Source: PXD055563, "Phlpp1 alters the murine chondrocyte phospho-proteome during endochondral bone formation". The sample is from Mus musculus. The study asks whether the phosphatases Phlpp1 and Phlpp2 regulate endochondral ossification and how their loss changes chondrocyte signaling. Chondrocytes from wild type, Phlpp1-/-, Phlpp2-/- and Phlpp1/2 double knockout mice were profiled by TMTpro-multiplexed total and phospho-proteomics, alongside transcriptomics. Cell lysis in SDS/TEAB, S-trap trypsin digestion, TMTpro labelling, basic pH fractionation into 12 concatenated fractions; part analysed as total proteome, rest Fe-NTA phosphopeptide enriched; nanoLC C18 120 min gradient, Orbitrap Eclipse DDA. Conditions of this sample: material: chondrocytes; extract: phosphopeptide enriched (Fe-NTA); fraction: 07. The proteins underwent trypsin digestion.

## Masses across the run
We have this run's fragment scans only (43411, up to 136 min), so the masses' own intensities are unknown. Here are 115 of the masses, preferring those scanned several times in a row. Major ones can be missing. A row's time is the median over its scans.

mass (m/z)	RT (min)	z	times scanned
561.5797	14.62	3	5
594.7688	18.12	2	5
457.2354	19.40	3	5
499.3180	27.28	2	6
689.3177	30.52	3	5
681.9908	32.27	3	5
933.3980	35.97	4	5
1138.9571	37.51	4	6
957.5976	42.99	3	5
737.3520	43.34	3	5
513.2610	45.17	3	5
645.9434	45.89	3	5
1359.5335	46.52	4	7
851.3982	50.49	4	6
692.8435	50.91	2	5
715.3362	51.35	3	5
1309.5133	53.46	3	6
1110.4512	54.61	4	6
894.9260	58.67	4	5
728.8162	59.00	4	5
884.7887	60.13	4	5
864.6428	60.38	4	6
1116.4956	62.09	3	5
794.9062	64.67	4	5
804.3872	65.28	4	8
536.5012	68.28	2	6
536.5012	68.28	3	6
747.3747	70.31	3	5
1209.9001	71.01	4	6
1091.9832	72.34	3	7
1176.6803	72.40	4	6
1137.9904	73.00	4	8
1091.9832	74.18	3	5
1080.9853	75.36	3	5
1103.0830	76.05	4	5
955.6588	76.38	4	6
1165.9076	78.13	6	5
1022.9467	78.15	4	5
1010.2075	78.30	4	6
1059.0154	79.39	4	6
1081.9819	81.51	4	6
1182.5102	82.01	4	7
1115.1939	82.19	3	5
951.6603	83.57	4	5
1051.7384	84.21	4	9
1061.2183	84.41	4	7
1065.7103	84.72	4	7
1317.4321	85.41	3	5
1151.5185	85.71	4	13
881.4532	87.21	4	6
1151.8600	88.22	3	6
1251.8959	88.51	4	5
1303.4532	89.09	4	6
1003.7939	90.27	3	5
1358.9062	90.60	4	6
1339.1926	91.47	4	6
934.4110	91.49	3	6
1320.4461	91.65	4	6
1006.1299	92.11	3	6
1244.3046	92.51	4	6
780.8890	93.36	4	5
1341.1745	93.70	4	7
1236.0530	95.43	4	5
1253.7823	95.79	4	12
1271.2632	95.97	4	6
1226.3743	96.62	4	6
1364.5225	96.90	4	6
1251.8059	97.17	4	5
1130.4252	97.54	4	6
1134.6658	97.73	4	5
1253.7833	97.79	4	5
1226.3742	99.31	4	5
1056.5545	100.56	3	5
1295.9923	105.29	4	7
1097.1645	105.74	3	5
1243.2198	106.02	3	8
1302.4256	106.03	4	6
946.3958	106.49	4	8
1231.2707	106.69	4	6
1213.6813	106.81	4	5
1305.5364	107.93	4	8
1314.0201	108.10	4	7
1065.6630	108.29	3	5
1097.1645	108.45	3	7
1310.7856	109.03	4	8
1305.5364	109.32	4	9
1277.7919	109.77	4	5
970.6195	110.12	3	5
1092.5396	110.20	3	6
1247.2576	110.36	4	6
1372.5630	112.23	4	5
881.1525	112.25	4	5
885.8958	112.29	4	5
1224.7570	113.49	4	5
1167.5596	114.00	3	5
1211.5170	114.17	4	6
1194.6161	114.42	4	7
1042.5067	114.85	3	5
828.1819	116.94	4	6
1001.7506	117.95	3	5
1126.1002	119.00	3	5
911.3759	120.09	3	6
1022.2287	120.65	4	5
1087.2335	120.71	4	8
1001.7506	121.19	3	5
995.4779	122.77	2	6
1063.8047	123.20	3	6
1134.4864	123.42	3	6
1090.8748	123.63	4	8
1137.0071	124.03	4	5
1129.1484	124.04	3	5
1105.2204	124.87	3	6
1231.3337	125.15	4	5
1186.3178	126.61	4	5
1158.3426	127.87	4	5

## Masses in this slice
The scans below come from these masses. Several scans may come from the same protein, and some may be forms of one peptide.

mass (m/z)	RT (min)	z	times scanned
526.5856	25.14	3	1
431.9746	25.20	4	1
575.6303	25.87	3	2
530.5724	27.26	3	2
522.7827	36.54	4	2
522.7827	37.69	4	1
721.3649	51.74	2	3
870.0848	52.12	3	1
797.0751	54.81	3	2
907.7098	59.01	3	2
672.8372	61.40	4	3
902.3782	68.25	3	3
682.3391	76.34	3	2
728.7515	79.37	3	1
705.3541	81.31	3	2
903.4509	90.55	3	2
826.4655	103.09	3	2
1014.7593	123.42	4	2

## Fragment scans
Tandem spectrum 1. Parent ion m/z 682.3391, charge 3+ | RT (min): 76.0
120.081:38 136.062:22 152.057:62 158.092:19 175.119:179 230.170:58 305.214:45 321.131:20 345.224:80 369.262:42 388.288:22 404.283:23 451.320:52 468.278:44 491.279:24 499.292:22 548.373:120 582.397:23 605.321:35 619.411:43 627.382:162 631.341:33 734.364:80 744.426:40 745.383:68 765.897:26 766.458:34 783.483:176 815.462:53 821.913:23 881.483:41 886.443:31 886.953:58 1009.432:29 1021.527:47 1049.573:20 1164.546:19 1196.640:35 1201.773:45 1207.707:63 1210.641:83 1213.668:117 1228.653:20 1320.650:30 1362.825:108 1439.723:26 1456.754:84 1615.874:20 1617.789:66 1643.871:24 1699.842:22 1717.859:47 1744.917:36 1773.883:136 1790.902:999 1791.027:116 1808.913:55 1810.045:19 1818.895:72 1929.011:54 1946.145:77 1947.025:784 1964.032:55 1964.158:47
ID: (tmtpro)-GEGGEFS(ph)VDRPIIER (0.99)
Protein: SERPINE1 mRNA-binding protein 1 (Serbp1, Q9CY58)
What each peak is:
  120.081 imm F
  158.092 y1-NH3
  175.119 y1
  305.214 cleaved tag
  491.279 b2
  499.292 y8++
  605.321 b4
  627.382 y5
  734.364 b5
  765.897 b12-H3PO4++
  766.458 y6-NH3
  783.483 y6
  881.483 y7-NH3
  886.953 b14-H3PO4++
  1164.546 b9-H3PO4
  1213.668 y10-H3PO4
  1320.650 b10-H3PO4
  1456.754 y13-H3PO4
  1643.871 b13-H3PO4

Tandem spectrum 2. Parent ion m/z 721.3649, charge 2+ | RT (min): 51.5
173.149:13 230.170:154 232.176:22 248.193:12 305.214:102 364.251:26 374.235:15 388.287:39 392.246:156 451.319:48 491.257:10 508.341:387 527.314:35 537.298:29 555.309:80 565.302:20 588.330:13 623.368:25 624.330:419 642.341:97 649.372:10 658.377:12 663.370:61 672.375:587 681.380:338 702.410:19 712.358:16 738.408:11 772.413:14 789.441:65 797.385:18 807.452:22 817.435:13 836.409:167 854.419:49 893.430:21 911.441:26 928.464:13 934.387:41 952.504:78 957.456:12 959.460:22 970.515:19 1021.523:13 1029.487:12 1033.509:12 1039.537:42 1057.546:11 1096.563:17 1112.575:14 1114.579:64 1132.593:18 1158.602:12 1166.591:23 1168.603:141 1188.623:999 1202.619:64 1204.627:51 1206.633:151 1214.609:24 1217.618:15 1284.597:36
ID: (tmtpro)-SYS(ph)PDGK(tmtpro) (0.99)
Protein: Matrin-3 (Matr3, Q8K310)
What each peak is:
  305.214 cleaved tag
  364.251 a1
  392.246 b1
  451.319 y1
  508.341 y2
  527.314 a2
  537.298 b2-H2O
  555.309 b2
  623.368 y3
  624.330 b3-H3PO4
  672.375 prec-H3PO4++
  702.410 y4-H2O
  712.358 prec-H2O++
  789.441 y5-H3PO4
  836.409 b5-H3PO4
  893.430 b6-H3PO4
  934.387 b5
  952.504 y6-H3PO4

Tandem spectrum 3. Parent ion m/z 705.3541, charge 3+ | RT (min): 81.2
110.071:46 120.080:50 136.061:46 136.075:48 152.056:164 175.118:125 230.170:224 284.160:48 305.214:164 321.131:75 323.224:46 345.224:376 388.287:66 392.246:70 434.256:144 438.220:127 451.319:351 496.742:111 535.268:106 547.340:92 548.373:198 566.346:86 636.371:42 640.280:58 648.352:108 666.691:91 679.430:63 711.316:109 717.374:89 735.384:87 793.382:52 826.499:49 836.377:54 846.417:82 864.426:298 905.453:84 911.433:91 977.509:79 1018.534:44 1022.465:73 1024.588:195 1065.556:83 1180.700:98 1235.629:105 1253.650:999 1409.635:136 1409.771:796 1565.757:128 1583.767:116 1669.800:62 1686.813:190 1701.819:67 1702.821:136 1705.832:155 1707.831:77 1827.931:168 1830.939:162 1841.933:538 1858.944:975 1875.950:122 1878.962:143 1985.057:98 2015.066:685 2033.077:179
ID: (tmtpro)-ES(ph)SMDRPTFLDK(tmtpro) (0.60) or (tmtpro)-ESS(ph)MDRPTFLDK(tmtpro) (0.30)
Same sequence; the site is what is uncertain.
Protein: Trinucleotide repeat-containing gene 6C protein (Tnrc6c, Q3UHC0)
What each peak is, taking the likeliest candidate:
  120.080 imm F
  305.214 cleaved tag
  434.256 b1
  451.319 y1
  496.742 b6-H3PO4++
  566.346 y2
  679.430 y3
  826.499 y4
  836.377 b5-H3PO4
  1180.700 y7
  1565.757 b11-H3PO4

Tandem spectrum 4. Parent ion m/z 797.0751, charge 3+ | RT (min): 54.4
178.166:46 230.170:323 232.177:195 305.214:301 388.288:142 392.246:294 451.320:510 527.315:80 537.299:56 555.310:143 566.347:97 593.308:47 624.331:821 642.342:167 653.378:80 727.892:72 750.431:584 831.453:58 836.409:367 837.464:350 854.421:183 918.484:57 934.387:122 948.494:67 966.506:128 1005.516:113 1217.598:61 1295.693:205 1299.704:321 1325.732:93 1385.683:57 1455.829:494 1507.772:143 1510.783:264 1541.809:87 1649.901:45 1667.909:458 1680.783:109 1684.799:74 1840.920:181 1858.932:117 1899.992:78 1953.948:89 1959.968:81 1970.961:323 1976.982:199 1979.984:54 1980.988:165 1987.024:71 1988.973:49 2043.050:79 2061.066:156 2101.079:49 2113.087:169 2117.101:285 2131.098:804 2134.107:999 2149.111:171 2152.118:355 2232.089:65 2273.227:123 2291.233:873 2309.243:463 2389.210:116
Against scan 2, the neutral mass is about 947.49 Da heavier. Shared peaks include scan 2's b1, b2, b5 and y1. Shifted by that mass: that scan's y2 to 1455.829 (y8 here).
ID: (tmtpro)-SYS(ph)PDGK(tmtpro)ESPSDK(tmtpro) (0.99)
Protein: Matrin-3 (Matr3, Q8K310)
What each peak is:
  305.214 cleaved tag
  392.246 b1
  451.320 y1
  527.315 a2
  537.299 b2-H2O
  555.310 b2
  566.347 y2
  624.331 b3-H3PO4
  653.378 y3
  727.892 b8-H3PO4++
  750.431 y4
  831.453 internal PDGK(tmtpro)E
  836.409 b5-H3PO4
  837.464 y5
  918.484 internal PDGK(tmtpro)ES
  934.387 b5
  948.494 y6-H2O
  966.506 y6
  1325.732 b7-H3PO4
  1455.829 y8
  1541.809 b9-H3PO4
  1649.901 y10-H2O
  1667.909 y10
  1840.920 b12-H3PO4
  1899.992 y12-H3PO4
  2389.210 prec

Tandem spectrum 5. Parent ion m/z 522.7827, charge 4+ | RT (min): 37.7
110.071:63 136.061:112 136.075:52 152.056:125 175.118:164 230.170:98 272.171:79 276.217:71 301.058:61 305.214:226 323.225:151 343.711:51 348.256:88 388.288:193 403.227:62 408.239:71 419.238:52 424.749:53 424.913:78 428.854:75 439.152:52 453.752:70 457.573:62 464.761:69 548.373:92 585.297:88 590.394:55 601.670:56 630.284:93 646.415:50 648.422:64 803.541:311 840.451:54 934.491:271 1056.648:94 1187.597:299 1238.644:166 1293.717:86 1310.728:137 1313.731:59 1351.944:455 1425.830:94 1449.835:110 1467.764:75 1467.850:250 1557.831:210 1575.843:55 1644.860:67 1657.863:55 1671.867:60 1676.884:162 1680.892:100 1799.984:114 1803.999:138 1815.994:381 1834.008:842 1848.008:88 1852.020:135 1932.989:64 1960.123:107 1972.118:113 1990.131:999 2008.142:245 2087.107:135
ID: (tmtpro)-RNTEEPSS(ph)PVRK(tmtpro) (0.70) or (tmtpro)-RNTEEPS(ph)SPVRK(tmtpro) (0.20)
Same sequence; the site is what is uncertain.
Protein: Zinc finger CCCH domain-containing protein 13 (Zc3h13, E9Q784)
What each peak is, taking the likeliest candidate:
  305.214 cleaved tag
  403.227 b4++
  590.394 y2-NH3
  648.422 a3
  803.541 y4
  934.491 b5
  1056.648 y7-H3PO4
  1187.597 b8-H3PO4

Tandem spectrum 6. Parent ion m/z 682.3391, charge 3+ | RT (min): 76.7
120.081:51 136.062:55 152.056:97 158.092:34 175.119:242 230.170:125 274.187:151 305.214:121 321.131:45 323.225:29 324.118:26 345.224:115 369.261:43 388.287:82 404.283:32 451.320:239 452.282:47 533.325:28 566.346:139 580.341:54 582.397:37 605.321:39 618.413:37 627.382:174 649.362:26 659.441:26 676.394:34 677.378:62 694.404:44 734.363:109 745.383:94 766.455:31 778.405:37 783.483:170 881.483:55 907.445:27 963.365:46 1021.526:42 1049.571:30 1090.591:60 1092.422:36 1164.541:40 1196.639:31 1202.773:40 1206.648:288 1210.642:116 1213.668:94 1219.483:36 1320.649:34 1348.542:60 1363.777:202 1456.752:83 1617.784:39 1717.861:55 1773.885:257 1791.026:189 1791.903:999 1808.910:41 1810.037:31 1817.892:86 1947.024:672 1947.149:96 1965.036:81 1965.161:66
Same precursor as scan 1. Recurring here: that scan's b4, b5, y1, y5 and y6.
ID: (tmtpro)-GEGGEFS(ph)VDRPIIER (0.90)
Protein: SERPINE1 mRNA-binding protein 1 (Serbp1, Q9CY58)
What each peak is:
  120.081 imm F
  158.092 y1-NH3
  175.119 y1
  305.214 cleaved tag
  605.321 b4
  627.382 y5
  734.363 b5
  766.455 y6-NH3
  783.483 y6
  881.483 y7-NH3
  1164.541 b9-H3PO4
  1213.668 y10-H3PO4
  1320.649 b10-H3PO4
  1456.752 y13-H3PO4

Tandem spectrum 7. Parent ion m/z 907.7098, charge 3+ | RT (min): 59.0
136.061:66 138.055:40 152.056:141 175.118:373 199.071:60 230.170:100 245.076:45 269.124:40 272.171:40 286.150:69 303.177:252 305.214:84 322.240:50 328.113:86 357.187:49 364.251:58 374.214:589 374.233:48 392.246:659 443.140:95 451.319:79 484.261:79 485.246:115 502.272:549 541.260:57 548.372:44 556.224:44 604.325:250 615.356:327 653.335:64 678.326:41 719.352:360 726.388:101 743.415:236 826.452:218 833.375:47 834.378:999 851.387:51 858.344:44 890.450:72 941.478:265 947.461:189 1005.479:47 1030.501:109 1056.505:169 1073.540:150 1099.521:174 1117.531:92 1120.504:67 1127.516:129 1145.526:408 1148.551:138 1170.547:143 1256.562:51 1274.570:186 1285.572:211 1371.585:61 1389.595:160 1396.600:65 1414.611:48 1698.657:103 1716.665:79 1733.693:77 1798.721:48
ID: (tmtpro)-SPDDDLT(ph)DEDNDDM(ox)QLQAQR (0.99)
Protein: E3 ubiquitin-protein ligase NEDD4 (Nedd4, P46935)
What each peak is:
  175.118 y1
  245.076 internal DE
  286.150 y2-NH3
  303.177 y2
  305.214 cleaved tag
  328.113 internal PDD
  357.187 y3-NH3
  364.251 a1
  374.214 y3
  392.246 b1
  443.140 internal PDDD
  484.261 y4-H2O
  485.246 y4-NH3
  502.272 y4
  556.224 internal PDDDL
  604.325 b3
  615.356 y5
  719.352 b4
  726.388 y6-NH3
  743.415 y6
  826.452 y7-CH4SO
  834.378 b5
  890.450 y7
  941.478 y8-CH4SO
  947.461 b6
  1005.479 y8
  1030.501 b7-H3PO4
  1056.505 y9-CH4SO
  1120.504 y9
  1145.526 b8-H3PO4
  1170.547 y10-CH4SO
  1274.570 b9-H3PO4
  1285.572 y11-CH4SO
  1389.595 b10-H3PO4
  1414.611 y12-CH4SO
  1733.693 b13-H3PO4

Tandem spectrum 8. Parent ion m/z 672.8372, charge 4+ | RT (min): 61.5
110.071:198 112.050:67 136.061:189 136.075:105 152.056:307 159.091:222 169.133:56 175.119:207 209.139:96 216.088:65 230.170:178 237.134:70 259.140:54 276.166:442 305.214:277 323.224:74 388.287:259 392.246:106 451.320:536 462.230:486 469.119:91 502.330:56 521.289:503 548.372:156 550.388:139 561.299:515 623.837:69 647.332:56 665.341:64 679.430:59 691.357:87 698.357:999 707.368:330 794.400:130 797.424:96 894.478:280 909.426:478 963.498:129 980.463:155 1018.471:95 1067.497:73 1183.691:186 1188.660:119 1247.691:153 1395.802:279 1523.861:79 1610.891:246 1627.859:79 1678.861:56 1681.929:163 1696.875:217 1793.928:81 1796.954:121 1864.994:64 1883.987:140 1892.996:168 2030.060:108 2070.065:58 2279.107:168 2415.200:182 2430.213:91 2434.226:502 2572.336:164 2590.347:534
ID: (tmtpro)-SEWSDASQK(tmtpro)S(ph)PVHVGETR (0.99)
Protein: Transcription intermediary factor 1-alpha (Trim24, Q64127)
What each peak is:
  110.071 imm H
  159.091 imm W
  175.119 y1
  209.139 internal VH-CO
  237.134 internal VH
  259.140 y2-NH3
  276.166 y2
  305.214 cleaved tag
  392.246 b1
  462.230 y4
  521.289 b2
  561.299 y5
  698.357 y6
  707.368 b3
  794.400 b4
  797.424 y7
  894.478 y8
  909.426 b5
  963.498 y9-H3PO4
  980.463 b6
  1067.497 b7
  1395.802 y10-H3PO4
  1523.861 y11-H3PO4
  1610.891 y12-H3PO4
  1627.859 b9
  1681.929 y13-H3PO4
  1696.875 b10-H3PO4
  1793.928 b11-H3PO4
  1796.954 y14-H3PO4
  1883.987 y15-H3PO4
  1892.996 b12-H3PO4
  2030.060 b13-H3PO4
  2070.065 y16-H3PO4

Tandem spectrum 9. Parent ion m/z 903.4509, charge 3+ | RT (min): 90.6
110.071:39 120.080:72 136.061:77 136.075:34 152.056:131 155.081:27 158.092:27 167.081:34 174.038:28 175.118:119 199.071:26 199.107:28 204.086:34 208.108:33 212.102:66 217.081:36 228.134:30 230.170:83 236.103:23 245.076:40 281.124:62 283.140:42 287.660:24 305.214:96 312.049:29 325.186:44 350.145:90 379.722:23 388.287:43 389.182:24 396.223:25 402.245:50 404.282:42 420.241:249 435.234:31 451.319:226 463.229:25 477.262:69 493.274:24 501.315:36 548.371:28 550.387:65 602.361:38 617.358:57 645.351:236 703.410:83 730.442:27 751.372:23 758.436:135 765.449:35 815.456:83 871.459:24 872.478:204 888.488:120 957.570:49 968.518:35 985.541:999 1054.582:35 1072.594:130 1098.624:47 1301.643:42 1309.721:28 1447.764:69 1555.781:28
ID: (tmtpro)-N(deam)GPALGGLS(ph)C(cam)SPNLPGQTTVQVR (0.90)
Protein: RNA-binding E3 ubiquitin-protein ligase MEX3C (Mex3c, Q05A36)
What each peak is:
  155.081 internal GP
  158.092 y1-NH3
  175.118 y1
  212.102 internal PN
  228.134 internal NL
  283.140 internal PGQ
  305.214 cleaved tag
  325.186 internal PNL
  396.223 internal LPGQ
  402.245 y3
  420.241 b1
  477.262 b2
  493.274 y9++
  501.315 y4
  602.361 y5
  617.358 a4
  645.351 b4
  703.410 y6
  730.442 a5
  758.436 b5
  815.456 b6
  871.459 y8-NH3
  872.478 b7
  888.488 y8
  968.518 y9-NH3
  985.541 y9
  1054.582 b9-H3PO4
  1098.624 y10
  1301.643 b11-H3PO4
  1309.721 y12

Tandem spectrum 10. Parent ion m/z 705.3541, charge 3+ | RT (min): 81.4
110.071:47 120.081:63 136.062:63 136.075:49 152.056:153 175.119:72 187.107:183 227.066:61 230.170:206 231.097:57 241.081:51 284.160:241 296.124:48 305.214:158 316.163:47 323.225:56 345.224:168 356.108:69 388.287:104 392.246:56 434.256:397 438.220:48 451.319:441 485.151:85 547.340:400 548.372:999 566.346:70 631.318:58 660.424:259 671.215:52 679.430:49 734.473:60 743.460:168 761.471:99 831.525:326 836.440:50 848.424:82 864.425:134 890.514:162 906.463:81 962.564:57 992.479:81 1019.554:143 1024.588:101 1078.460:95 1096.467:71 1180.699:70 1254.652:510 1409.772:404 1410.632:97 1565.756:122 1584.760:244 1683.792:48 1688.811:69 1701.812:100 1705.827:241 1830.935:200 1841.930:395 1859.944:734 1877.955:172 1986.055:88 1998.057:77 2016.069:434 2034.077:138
ID: (tmtpro)-ES(ph)SMDRPTFLDK(tmtpro) (0.50) or (tmtpro)-ESS(ph)MDRPTFLDK(tmtpro) (0.40)
Same sequence; the site is what is uncertain.
Protein: Trinucleotide repeat-containing gene 6C protein (Tnrc6c, Q3UHC0)
What each peak is, taking the likeliest candidate:
  120.081 imm F
  305.214 cleaved tag
  434.256 b1
  451.319 y1
  566.346 y2
  679.430 y3
  992.479 b6-H3PO4
  1180.699 y7
  1565.756 b11-H3PO4

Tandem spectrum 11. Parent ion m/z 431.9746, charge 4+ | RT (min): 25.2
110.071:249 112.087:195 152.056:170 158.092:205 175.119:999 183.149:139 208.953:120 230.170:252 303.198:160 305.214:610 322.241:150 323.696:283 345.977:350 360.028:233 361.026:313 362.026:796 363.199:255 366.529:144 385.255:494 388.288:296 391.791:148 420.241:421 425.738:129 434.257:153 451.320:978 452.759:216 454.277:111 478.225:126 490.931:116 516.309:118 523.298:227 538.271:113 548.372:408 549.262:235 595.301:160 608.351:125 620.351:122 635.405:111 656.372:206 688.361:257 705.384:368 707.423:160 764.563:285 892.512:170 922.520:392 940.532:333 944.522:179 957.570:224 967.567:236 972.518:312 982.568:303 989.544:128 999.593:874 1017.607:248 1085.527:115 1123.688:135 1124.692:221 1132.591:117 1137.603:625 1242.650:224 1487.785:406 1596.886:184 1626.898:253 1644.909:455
ID: (tmtpro)-ERDQRPSS(ph)PIR (0.90) or (tmtpro)-ERDQRPS(ph)SPIR (0.10)
Same sequence; the site is what is uncertain.
Protein: Zinc finger CCCH domain-containing protein 13 (Zc3h13, E9Q784)
What each peak is, taking the likeliest candidate:
  112.087 imm R-NH3
  158.092 y1-NH3
  175.119 y1
  305.214 cleaved tag
  385.255 y3
  434.257 b1
  454.277 y4-H3PO4
  688.361 b3-NH3
  705.384 b3
  922.520 y8-H3PO4
  972.518 b5-NH3
  989.544 b5
  1242.650 b8-H3PO4

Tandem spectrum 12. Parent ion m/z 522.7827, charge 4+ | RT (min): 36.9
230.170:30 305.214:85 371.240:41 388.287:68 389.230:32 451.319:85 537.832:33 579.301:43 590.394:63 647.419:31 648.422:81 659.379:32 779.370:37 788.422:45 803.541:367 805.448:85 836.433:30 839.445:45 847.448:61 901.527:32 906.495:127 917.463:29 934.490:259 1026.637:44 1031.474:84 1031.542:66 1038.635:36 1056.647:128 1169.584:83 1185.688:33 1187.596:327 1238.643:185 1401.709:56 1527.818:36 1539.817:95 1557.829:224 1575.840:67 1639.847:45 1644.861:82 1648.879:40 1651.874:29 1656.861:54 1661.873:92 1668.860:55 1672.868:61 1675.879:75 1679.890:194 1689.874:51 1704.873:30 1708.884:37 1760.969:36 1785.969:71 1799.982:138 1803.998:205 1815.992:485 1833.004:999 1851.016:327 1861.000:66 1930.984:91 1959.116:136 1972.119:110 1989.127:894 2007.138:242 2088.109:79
ID: (tmtpro)-RNTEEPSS(ph)PVRK(tmtpro) (0.80) or (tmtpro)-RNTEEPS(ph)SPVRK(tmtpro) (0.10)
Same sequence; the site is what is uncertain.
Protein: Zinc finger CCCH domain-containing protein 13 (Zc3h13, E9Q784)
What each peak is, taking the likeliest candidate:
  305.214 cleaved tag
  451.319 y1
  590.394 y2-NH3
  659.379 b3-NH3
  788.422 b4-NH3
  803.541 y4
  805.448 b4
  906.495 a5
  917.463 b5-NH3
  934.490 b5
  1031.542 b6
  1056.647 y7-H3PO4
  1185.688 y8-H3PO4
  1187.596 b8-H3PO4
  1539.817 b11-H3PO4
  2088.109 prec

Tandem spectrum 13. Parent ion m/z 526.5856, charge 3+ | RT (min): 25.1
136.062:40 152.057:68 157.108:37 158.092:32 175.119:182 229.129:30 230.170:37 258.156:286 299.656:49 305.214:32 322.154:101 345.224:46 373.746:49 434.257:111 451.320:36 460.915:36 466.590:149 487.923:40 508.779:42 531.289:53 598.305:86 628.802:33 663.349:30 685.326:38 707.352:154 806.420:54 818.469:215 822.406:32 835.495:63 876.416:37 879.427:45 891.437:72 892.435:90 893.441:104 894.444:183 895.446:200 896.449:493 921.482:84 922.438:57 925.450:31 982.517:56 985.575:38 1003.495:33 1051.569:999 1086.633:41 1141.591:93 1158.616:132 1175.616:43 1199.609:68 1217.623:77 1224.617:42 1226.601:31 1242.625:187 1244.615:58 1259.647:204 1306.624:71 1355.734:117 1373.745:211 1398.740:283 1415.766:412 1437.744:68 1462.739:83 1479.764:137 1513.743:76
ID: (tmtpro)-ELRDS(ph)RDM(ox)R (0.90)
Protein: Zinc finger CCCH domain-containing protein 13 (Zc3h13, E9Q784)
What each peak is:
  157.108 y1-H2O
  158.092 y1-NH3
  175.119 y1
  258.156 y2-CH4SO
  305.214 cleaved tag
  322.154 y2
  434.257 b1
  628.802 b7++
  818.469 b4
  1158.616 b7-H3PO4
Probable second peptide in the scan: (tmtpro)-SEGEVAR (2+, m/z 526.29): y3 345.224, y5 531.289, b4 707.352, b5 806.420

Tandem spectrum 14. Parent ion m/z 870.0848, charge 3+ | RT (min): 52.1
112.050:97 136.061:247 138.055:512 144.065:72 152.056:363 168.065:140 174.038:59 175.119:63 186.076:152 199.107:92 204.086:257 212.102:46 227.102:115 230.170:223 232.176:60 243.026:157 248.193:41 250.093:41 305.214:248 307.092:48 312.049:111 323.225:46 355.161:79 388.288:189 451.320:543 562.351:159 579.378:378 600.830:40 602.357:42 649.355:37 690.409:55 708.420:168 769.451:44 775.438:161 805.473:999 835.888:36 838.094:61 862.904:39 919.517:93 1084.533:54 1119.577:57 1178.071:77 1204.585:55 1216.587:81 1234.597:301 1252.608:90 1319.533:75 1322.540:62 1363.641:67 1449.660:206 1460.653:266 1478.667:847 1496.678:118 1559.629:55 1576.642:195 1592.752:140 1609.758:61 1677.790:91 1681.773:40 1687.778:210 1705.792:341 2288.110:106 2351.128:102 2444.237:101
ID: (tmtpro)-GRTSS(ph)TNEDEDLNPEQK(tmtpro) (0.55) or (tmtpro)-GRTS(ph)STNEDEDLNPEQK(tmtpro) (0.25) or (tmtpro)-GRTSST(ph)NEDEDLNPEQK(tmtpro) (0.20)
Same sequence; the site is what is uncertain.
Protein: Transcription factor 12 (Tcf12, Q61286)
What each peak is, taking the likeliest candidate:
  199.107 internal PE-CO
  212.102 internal NP
  227.102 internal PE
  305.214 cleaved tag
  355.161 internal PEQ
  451.320 y1
  562.351 y2-NH3
  579.378 y2
  602.357 b3-NH3
  690.409 y3-H2O
  708.420 y3
  775.438 b5-H3PO4
  805.473 y4
  919.517 y5
  1119.577 b8-H3PO4
  1234.597 b9-H3PO4
  1363.641 b10-H3PO4
  1478.667 b11-H3PO4
  1559.629 b11-NH3
  1576.642 b11
  1705.792 b13-H3PO4

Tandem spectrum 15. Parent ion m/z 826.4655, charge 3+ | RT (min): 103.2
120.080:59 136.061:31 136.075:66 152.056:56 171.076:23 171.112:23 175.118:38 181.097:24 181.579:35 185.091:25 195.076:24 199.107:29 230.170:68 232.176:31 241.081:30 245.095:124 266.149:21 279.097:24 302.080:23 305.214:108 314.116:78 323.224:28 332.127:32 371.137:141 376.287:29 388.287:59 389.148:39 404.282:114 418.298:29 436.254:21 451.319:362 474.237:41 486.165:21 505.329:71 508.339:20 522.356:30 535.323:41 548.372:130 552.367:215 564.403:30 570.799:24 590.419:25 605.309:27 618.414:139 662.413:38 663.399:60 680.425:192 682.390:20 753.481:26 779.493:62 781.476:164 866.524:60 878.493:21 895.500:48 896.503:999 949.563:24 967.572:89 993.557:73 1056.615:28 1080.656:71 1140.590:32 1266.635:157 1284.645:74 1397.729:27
ID: (tmtpro)-VTLYDPM(ox)SGILTSVQTK(tmtpro) (0.99)
Protein: E3 ubiquitin-protein ligase NEDD4 (Nedd4, P46935)
What each peak is:
  136.075 imm Y
  171.112 internal GI
  245.095 internal PM(ox)
  279.097 internal YD
  305.214 cleaved tag
  314.116 internal PM(ox)S-H2O
  332.127 internal PM(ox)S
  376.287 a1
  389.148 internal PM(ox)SG
  404.282 b1
  451.319 y1
  505.329 b2
  552.367 y2
  590.419 a3
  618.414 b3
  662.413 y3-H2O
  663.399 y3-NH3
  680.425 y3
  753.481 a4
  779.493 y4
  781.476 b4
  866.524 y5
  878.493 b5-H2O
  896.503 b5
  949.563 y6-H2O
  967.572 y6
  993.557 b6
  1080.656 y7
  1140.590 b7
  1266.635 b9-H2O
  1284.645 b9
  1397.729 b10

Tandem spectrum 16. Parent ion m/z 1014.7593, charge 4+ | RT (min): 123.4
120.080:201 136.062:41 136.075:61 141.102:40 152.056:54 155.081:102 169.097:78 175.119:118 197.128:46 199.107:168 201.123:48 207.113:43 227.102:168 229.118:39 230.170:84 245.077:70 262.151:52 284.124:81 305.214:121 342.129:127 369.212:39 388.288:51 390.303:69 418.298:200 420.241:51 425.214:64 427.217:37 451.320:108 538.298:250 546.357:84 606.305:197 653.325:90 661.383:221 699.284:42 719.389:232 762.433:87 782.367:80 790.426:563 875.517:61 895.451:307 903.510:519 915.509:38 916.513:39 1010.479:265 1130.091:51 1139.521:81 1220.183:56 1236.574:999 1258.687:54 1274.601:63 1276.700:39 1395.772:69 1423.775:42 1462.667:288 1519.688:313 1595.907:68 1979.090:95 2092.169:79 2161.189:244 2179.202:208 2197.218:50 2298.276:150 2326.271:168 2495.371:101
ID: (tmtpro)-IQDEIPALS(ph)VSRPQTGLSFLGPEPEDLEDLYSR (0.50) or (tmtpro)-IQDEIPALSVS(ph)RPQTGLSFLGPEPEDLEDLYSR (0.35) or (tmtpro)-IQDEIPALSVSRPQT(ph)GLSFLGPEPEDLEDLYSR (0.10)
Same sequence; the site is what is uncertain.
Protein: 26S proteasome regulatory subunit 6B (Psmc4, P54775)
What each peak is, taking the likeliest candidate:
  120.080 imm F
  136.075 imm Y
  141.102 internal PA-CO
  155.081 internal GP
  169.097 internal PA
  175.119 y1
  199.107 internal PE-CO
  201.123 internal LS
  227.102 internal PE
  229.118 internal DL
  245.077 internal DE
  262.151 y2
  284.124 internal GPE
  305.214 cleaved tag
  342.129 internal PED
  390.303 a1
  418.298 b1
  425.214 y3
  538.298 y4
  546.357 b2
  653.325 y5
  661.383 b3
  699.284 internal PEDLED
  762.433 a4
  782.367 y6
  790.426 b4
  875.517 a5
  895.451 y7
  903.510 b5
  1010.479 y8
  1130.091 b18-H2O++
  1139.521 y9
  1220.183 b20-H3PO4++
  1236.574 y10
  1462.667 y12
  1519.688 y13
  1595.907 b12-H3PO4
  1979.090 b16-H3PO4
  2092.169 b17-H3PO4
  2179.202 b18-H3PO4
  2326.271 b19-H3PO4

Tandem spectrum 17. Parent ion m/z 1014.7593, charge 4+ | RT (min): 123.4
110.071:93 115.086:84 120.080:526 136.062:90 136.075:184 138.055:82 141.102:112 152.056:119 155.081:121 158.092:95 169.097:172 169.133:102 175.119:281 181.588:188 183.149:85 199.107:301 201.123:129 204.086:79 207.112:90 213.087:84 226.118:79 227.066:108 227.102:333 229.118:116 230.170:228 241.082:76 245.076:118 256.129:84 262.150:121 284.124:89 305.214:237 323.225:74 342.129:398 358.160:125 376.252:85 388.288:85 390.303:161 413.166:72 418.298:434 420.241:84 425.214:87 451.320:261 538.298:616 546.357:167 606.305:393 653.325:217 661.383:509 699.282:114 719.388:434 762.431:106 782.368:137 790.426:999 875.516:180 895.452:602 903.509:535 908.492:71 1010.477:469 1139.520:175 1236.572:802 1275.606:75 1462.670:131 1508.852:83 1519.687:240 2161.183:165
ID: (tmtpro)-IQDEIPALS(ph)VSRPQTGLSFLGPEPEDLEDLYSR (0.45) or (tmtpro)-IQDEIPALSVS(ph)RPQTGLSFLGPEPEDLEDLYSR (0.25) or (tmtpro)-IQDEIPALSVSRPQTGLS(ph)FLGPEPEDLEDLYSR (0.20) or (tmtpro)-IQDEIPALSVSRPQT(ph)GLSFLGPEPEDLEDLYSR (0.10)
Same sequence; the site is what is uncertain.
Protein: 26S proteasome regulatory subunit 6B (Psmc4, P54775)
What each peak is, taking the likeliest candidate:
  120.080 imm F
  136.075 imm Y
  141.102 internal PA-CO
  155.081 internal GP
  158.092 y1-NH3
  169.097 internal PA
  175.119 y1
  199.107 internal PE-CO
  201.123 internal LS
  226.118 internal PQ
  227.066 internal DE-H2O
  227.102 internal PE
  229.118 internal DL
  245.076 internal DE
  262.150 y2
  284.124 internal GPE
  305.214 cleaved tag
  342.129 internal PED
  358.160 internal DEI
  390.303 a1
  418.298 b1
  425.214 y3
  538.298 y4
  546.357 b2
  653.325 y5
  661.383 b3
  699.282 internal PEDLED
  762.431 a4
  782.368 y6
  790.426 b4
  875.516 a5
  895.452 y7
  903.509 b5
  1010.477 y8
  1139.520 y9
  1236.572 y10
  1462.670 y12
  1519.687 y13

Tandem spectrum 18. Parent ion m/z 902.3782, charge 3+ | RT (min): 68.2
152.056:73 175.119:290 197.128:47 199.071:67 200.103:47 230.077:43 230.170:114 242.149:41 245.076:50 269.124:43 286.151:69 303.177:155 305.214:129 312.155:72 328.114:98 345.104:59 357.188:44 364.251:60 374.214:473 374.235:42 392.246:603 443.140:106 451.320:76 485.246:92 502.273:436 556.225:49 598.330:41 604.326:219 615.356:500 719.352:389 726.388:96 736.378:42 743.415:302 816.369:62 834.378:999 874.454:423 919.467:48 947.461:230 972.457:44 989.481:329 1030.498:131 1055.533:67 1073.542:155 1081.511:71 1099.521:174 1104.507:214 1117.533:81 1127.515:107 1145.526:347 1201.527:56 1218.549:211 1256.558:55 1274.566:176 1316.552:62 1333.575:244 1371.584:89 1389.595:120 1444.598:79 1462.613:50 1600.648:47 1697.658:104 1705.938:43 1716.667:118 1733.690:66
Compared with scan 7, this peptide measures about 15.99 Da lighter. The peaks in common include that scan's b5, b6, y1, y2, y3, y4, y5 and y6. Shifted by that mass: scan 7's y7 to 874.454, y8 to 989.481, y9 to 1104.507.
ID: (tmtpro)-SPDDDLT(ph)DEDNDDMQLQAQR (0.99)
Protein: E3 ubiquitin-protein ligase NEDD4 (Nedd4, P46935)
What each peak is:
  175.119 y1
  200.103 internal QA
  230.077 internal DN
  242.149 internal QL
  245.076 internal DE
  286.151 y2-NH3
  303.177 y2
  305.214 cleaved tag
  328.114 internal PDD
  345.104 internal DND
  357.188 y3-NH3
  364.251 a1
  374.214 y3
  392.246 b1
  443.140 internal PDDD
  485.246 y4-NH3
  502.273 y4
  556.225 internal PDDDL
  598.330 y5-NH3
  604.326 b3
  615.356 y5
  719.352 b4
  726.388 y6-NH3
  743.415 y6
  816.369 b5-H2O
  834.378 b5
  874.454 y7
  919.467 a6
  947.461 b6
  972.457 y8-NH3
  989.481 y8
  1030.498 b7-H3PO4
  1104.507 y9
  1145.526 b8-H3PO4
  1201.527 y10-NH3
  1218.549 y10
  1274.566 b9-H3PO4
  1316.552 y11-NH3
  1333.575 y11
  1389.595 b10-H3PO4
  1444.598 y12-H2O
  1462.613 y12
  1733.690 b13-H3PO4

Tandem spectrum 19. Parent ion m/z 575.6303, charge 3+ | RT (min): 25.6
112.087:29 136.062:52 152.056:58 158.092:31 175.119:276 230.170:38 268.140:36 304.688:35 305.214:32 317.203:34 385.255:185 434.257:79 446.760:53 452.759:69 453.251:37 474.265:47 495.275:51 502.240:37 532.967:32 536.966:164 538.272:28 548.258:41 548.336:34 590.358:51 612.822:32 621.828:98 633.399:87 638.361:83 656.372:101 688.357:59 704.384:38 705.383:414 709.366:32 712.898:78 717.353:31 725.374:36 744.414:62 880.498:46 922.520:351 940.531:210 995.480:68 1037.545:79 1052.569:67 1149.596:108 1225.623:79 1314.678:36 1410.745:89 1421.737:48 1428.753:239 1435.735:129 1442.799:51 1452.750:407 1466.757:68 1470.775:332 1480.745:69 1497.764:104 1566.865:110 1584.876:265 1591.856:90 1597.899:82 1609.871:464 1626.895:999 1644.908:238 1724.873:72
The same neutral mass as scan 11, at another charge and at about the same time. Shared peaks include that scan's b1, b3, y1 and y3.
ID: (tmtpro)-ERDQRPSS(ph)PIR (0.85) or (tmtpro)-ERDQRPS(ph)SPIR (0.10)
Same sequence; the site is what is uncertain.
Protein: Zinc finger CCCH domain-containing protein 13 (Zc3h13, E9Q784)
What each peak is, taking the likeliest candidate:
  112.087 imm R-NH3
  158.092 y1-NH3
  175.119 y1
  305.214 cleaved tag
  385.255 y3
  434.257 b1
  495.275 b5++
  502.240 y8-NH3++
  590.358 b2
  621.828 b8-H3PO4++
  638.361 y6-H3PO4
  688.357 b3-NH3
  705.383 b3
  922.520 y8-H3PO4
  1037.545 y9-H3PO4
  1724.873 prec

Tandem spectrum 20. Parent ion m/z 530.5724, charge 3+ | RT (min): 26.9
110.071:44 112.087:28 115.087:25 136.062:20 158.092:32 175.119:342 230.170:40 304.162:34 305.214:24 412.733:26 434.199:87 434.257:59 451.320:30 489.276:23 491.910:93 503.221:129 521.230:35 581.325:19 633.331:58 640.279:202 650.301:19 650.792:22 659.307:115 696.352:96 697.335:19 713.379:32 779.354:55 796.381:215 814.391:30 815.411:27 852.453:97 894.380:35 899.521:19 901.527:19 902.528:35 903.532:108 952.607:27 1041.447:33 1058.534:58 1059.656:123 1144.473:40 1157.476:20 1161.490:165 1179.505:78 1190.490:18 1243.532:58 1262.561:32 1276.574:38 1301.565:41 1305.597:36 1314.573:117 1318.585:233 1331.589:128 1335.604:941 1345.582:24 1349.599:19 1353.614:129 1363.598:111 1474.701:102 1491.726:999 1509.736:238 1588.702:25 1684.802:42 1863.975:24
ID: (tmtpro)-EFDRHS(ph)GSDR (0.98)
Protein: SERPINE1 mRNA-binding protein 1 (Serbp1, Q9CY58)
What each peak is:
  110.071 imm H
  112.087 imm R-NH3
  158.092 y1-NH3
  175.119 y1
  305.214 cleaved tag
  434.199 y4
  434.257 b1
  503.221 y5-H3PO4
  581.325 b2
  640.279 y6-H3PO4
  650.792 b8++
  659.307 b9-H3PO4++
  696.352 b3
  796.381 y7-H3PO4
  852.453 b4
  1058.534 b6-H3PO4

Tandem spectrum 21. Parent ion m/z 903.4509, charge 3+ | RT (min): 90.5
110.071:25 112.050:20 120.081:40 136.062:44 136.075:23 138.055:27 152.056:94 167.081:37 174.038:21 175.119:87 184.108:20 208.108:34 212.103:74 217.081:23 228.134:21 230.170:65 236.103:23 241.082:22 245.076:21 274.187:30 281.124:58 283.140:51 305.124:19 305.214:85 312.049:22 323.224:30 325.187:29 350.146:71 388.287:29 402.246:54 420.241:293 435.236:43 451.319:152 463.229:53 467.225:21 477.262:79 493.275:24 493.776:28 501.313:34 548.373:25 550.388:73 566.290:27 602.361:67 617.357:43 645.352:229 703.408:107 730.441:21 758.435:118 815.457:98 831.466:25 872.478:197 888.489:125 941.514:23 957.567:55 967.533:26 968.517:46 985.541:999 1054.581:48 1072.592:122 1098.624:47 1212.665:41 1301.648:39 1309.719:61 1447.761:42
The same precursor as scan 9 and at about the same time. The peaks in common include scan 9's y4, y5, y6, y8, y9, y9++, y10 and y12.
ID: (tmtpro)-N(deam)GPALGGLS(ph)C(cam)SPNLPGQTTVQVR (0.90)
Protein: RNA-binding E3 ubiquitin-protein ligase MEX3C (Mex3c, Q05A36)
What each peak is:
  175.119 y1
  184.108 internal PN-CO
  212.103 internal PN
  228.134 internal NL
  274.187 y2
  283.140 internal PGQ
  305.214 cleaved tag
  325.187 internal PNL
  402.246 y3
  420.241 b1
  477.262 b2
  493.275 y9++
  493.776 y9++ M+1
  501.313 y4
  602.361 y5
  617.357 a4
  645.352 b4
  703.408 y6
  730.441 a5
  758.435 b5
  815.457 b6
  831.466 y7
  872.478 b7
  888.489 y8
  967.533 y9-H2O
  968.517 y9-NH3
  985.541 y9
  1054.581 b9-H3PO4
  1098.624 y10
  1212.665 y11
  1301.648 b11-H3PO4
  1309.719 y12

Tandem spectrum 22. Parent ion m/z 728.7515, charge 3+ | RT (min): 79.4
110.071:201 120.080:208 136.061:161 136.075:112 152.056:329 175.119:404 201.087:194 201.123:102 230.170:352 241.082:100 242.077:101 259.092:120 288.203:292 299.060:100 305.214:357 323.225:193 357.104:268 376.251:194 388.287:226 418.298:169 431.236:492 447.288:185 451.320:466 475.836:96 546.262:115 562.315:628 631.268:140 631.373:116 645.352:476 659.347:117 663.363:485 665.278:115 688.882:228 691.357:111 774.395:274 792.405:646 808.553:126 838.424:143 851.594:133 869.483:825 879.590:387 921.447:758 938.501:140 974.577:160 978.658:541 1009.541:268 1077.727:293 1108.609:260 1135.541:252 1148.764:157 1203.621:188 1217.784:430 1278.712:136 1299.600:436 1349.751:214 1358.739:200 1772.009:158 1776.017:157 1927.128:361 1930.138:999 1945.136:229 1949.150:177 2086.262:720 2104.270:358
ID: (tmtpro)-K(tmtpro)AAVVAS(ph)PLLDQQR (0.99)
Protein: Zinc finger CCCH domain-containing protein 13 (Zc3h13, E9Q784)
What each peak is:
  175.119 y1
  305.214 cleaved tag
  431.236 y3
  546.262 y4
  659.347 y5
  808.553 b2
  851.594 a3
  869.483 y7
  879.590 b3
  938.501 y8-H3PO4
  978.658 b4
  1009.541 y9-H3PO4
  1077.727 b5
  1108.609 y10-H3PO4
  1148.764 b6
  1217.784 b7-H3PO4
  1278.712 y12-H3PO4
  1349.751 y13-H3PO4

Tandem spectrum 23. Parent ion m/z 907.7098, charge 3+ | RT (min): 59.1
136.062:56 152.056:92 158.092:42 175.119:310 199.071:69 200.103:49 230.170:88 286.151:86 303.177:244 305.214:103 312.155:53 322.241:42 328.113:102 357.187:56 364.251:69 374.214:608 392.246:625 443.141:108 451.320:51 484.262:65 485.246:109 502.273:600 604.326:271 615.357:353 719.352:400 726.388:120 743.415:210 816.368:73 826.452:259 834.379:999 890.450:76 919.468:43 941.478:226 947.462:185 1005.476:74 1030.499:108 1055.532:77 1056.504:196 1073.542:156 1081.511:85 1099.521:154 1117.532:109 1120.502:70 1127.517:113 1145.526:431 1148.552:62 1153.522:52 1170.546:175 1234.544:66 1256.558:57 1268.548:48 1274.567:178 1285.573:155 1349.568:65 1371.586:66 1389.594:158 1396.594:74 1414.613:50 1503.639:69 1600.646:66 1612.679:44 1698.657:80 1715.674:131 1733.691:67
The same precursor as scan 7 and at about the same time. Recurring here: scan 7's y2, y3, y4, y5, y6, y7, y8 and y9.
ID: (tmtpro)-SPDDDLT(ph)DEDNDDM(ox)QLQAQR (0.99)
Protein: E3 ubiquitin-protein ligase NEDD4 (Nedd4, P46935)
What each peak is:
  158.092 y1-NH3
  175.119 y1
  200.103 internal QA
  286.151 y2-NH3
  303.177 y2
  305.214 cleaved tag
  328.113 internal PDD
  357.187 y3-NH3
  364.251 a1
  374.214 y3
  392.246 b1
  443.141 internal PDDD
  484.262 y4-H2O
  485.246 y4-NH3
  502.273 y4
  604.326 b3
  615.357 y5
  719.352 b4
  726.388 y6-NH3
  743.415 y6
  816.368 b5-H2O
  826.452 y7-CH4SO
  834.379 b5
  890.450 y7
  919.468 a6
  941.478 y8-CH4SO
  947.462 b6
  1005.476 y8
  1030.499 b7-H3PO4
  1056.504 y9-CH4SO
  1120.502 y9
  1145.526 b8-H3PO4
  1170.546 y10-CH4SO
  1234.544 y10
  1274.567 b9-H3PO4
  1285.573 y11-CH4SO
  1349.568 y11
  1389.594 b10-H3PO4
  1414.613 y12-CH4SO
  1503.639 b11-H3PO4
  1733.691 b13-H3PO4

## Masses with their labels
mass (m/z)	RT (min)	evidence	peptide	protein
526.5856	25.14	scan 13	(tmtpro)-ELRDS(ph)RDM(ox)R	Zc3h13
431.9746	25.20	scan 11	(tmtpro)-ERDQRPSS(ph)PIR (site uncertain)	Zc3h13
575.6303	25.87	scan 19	(tmtpro)-ERDQRPSS(ph)PIR (site uncertain)	Zc3h13
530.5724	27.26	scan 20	(tmtpro)-EFDRHS(ph)GSDR	Serbp1
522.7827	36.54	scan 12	(tmtpro)-RNTEEPSS(ph)PVRK(tmtpro) (site uncertain)	Zc3h13
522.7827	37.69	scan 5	(tmtpro)-RNTEEPSS(ph)PVRK(tmtpro) (site uncertain)	Zc3h13
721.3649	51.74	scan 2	(tmtpro)-SYS(ph)PDGK(tmtpro)	Matr3
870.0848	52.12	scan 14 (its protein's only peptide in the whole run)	(tmtpro)-GRTSS(ph)TNEDEDLNPEQK(tmtpro) (site uncertain)	Tcf12 (rests on one peptide)
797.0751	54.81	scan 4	(tmtpro)-SYS(ph)PDGK(tmtpro)ESPSDK(tmtpro)	Matr3
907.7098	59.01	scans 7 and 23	(tmtpro)-SPDDDLT(ph)DEDNDDM(ox)QLQAQR	Nedd4
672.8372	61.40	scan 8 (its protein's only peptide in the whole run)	(tmtpro)-SEWSDASQK(tmtpro)S(ph)PVHVGETR	Trim24 (rests on one peptide)
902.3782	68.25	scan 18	(tmtpro)-SPDDDLT(ph)DEDNDDMQLQAQR	Nedd4
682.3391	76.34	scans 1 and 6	(tmtpro)-GEGGEFS(ph)VDRPIIER	Serbp1
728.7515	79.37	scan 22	(tmtpro)-K(tmtpro)AAVVAS(ph)PLLDQQR	Zc3h13
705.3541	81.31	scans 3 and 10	(tmtpro)-ES(ph)SMDRPTFLDK(tmtpro) (site uncertain)	Tnrc6c
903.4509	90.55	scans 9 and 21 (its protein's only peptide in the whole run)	(tmtpro)-N(deam)GPALGGLS(ph)C(cam)SPNLPGQTTVQVR	Mex3c (rests on one peptide)
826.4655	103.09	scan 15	(tmtpro)-VTLYDPM(ox)SGILTSVQTK(tmtpro)	Nedd4
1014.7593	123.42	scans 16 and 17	(tmtpro)-IQDEIPALS(ph)VSRPQTGLSFLGPEPEDLEDLYSR (site uncertain)	Psmc4

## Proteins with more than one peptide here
- Scans 1, 6 and 20: 2 peptides of SERPINE1 mRNA-binding protein 1 (Serbp1, Q9CY58). These scans cover residues 146-160 and 192-201 of its 407 residues.
- Scans 2 and 4: 2 peptides of Matrin-3 (Matr3, Q8K310). These scans cover residues 596-608 of its 846 residues.
- Scans 5, 11, 12, 13, 19 and 22: 4 peptides of Zinc finger CCCH domain-containing protein 13 (Zc3h13, E9Q784). These scans cover residues 103-114, 236-249, 459-467 and 697-707 of its 1729 residues.
- Scans 7, 15, 18 and 23: 2 peptides of E3 ubiquitin-protein ligase NEDD4 (Nedd4, P46935). These scans cover residues 105-121 and 281-300 of its 887 residues.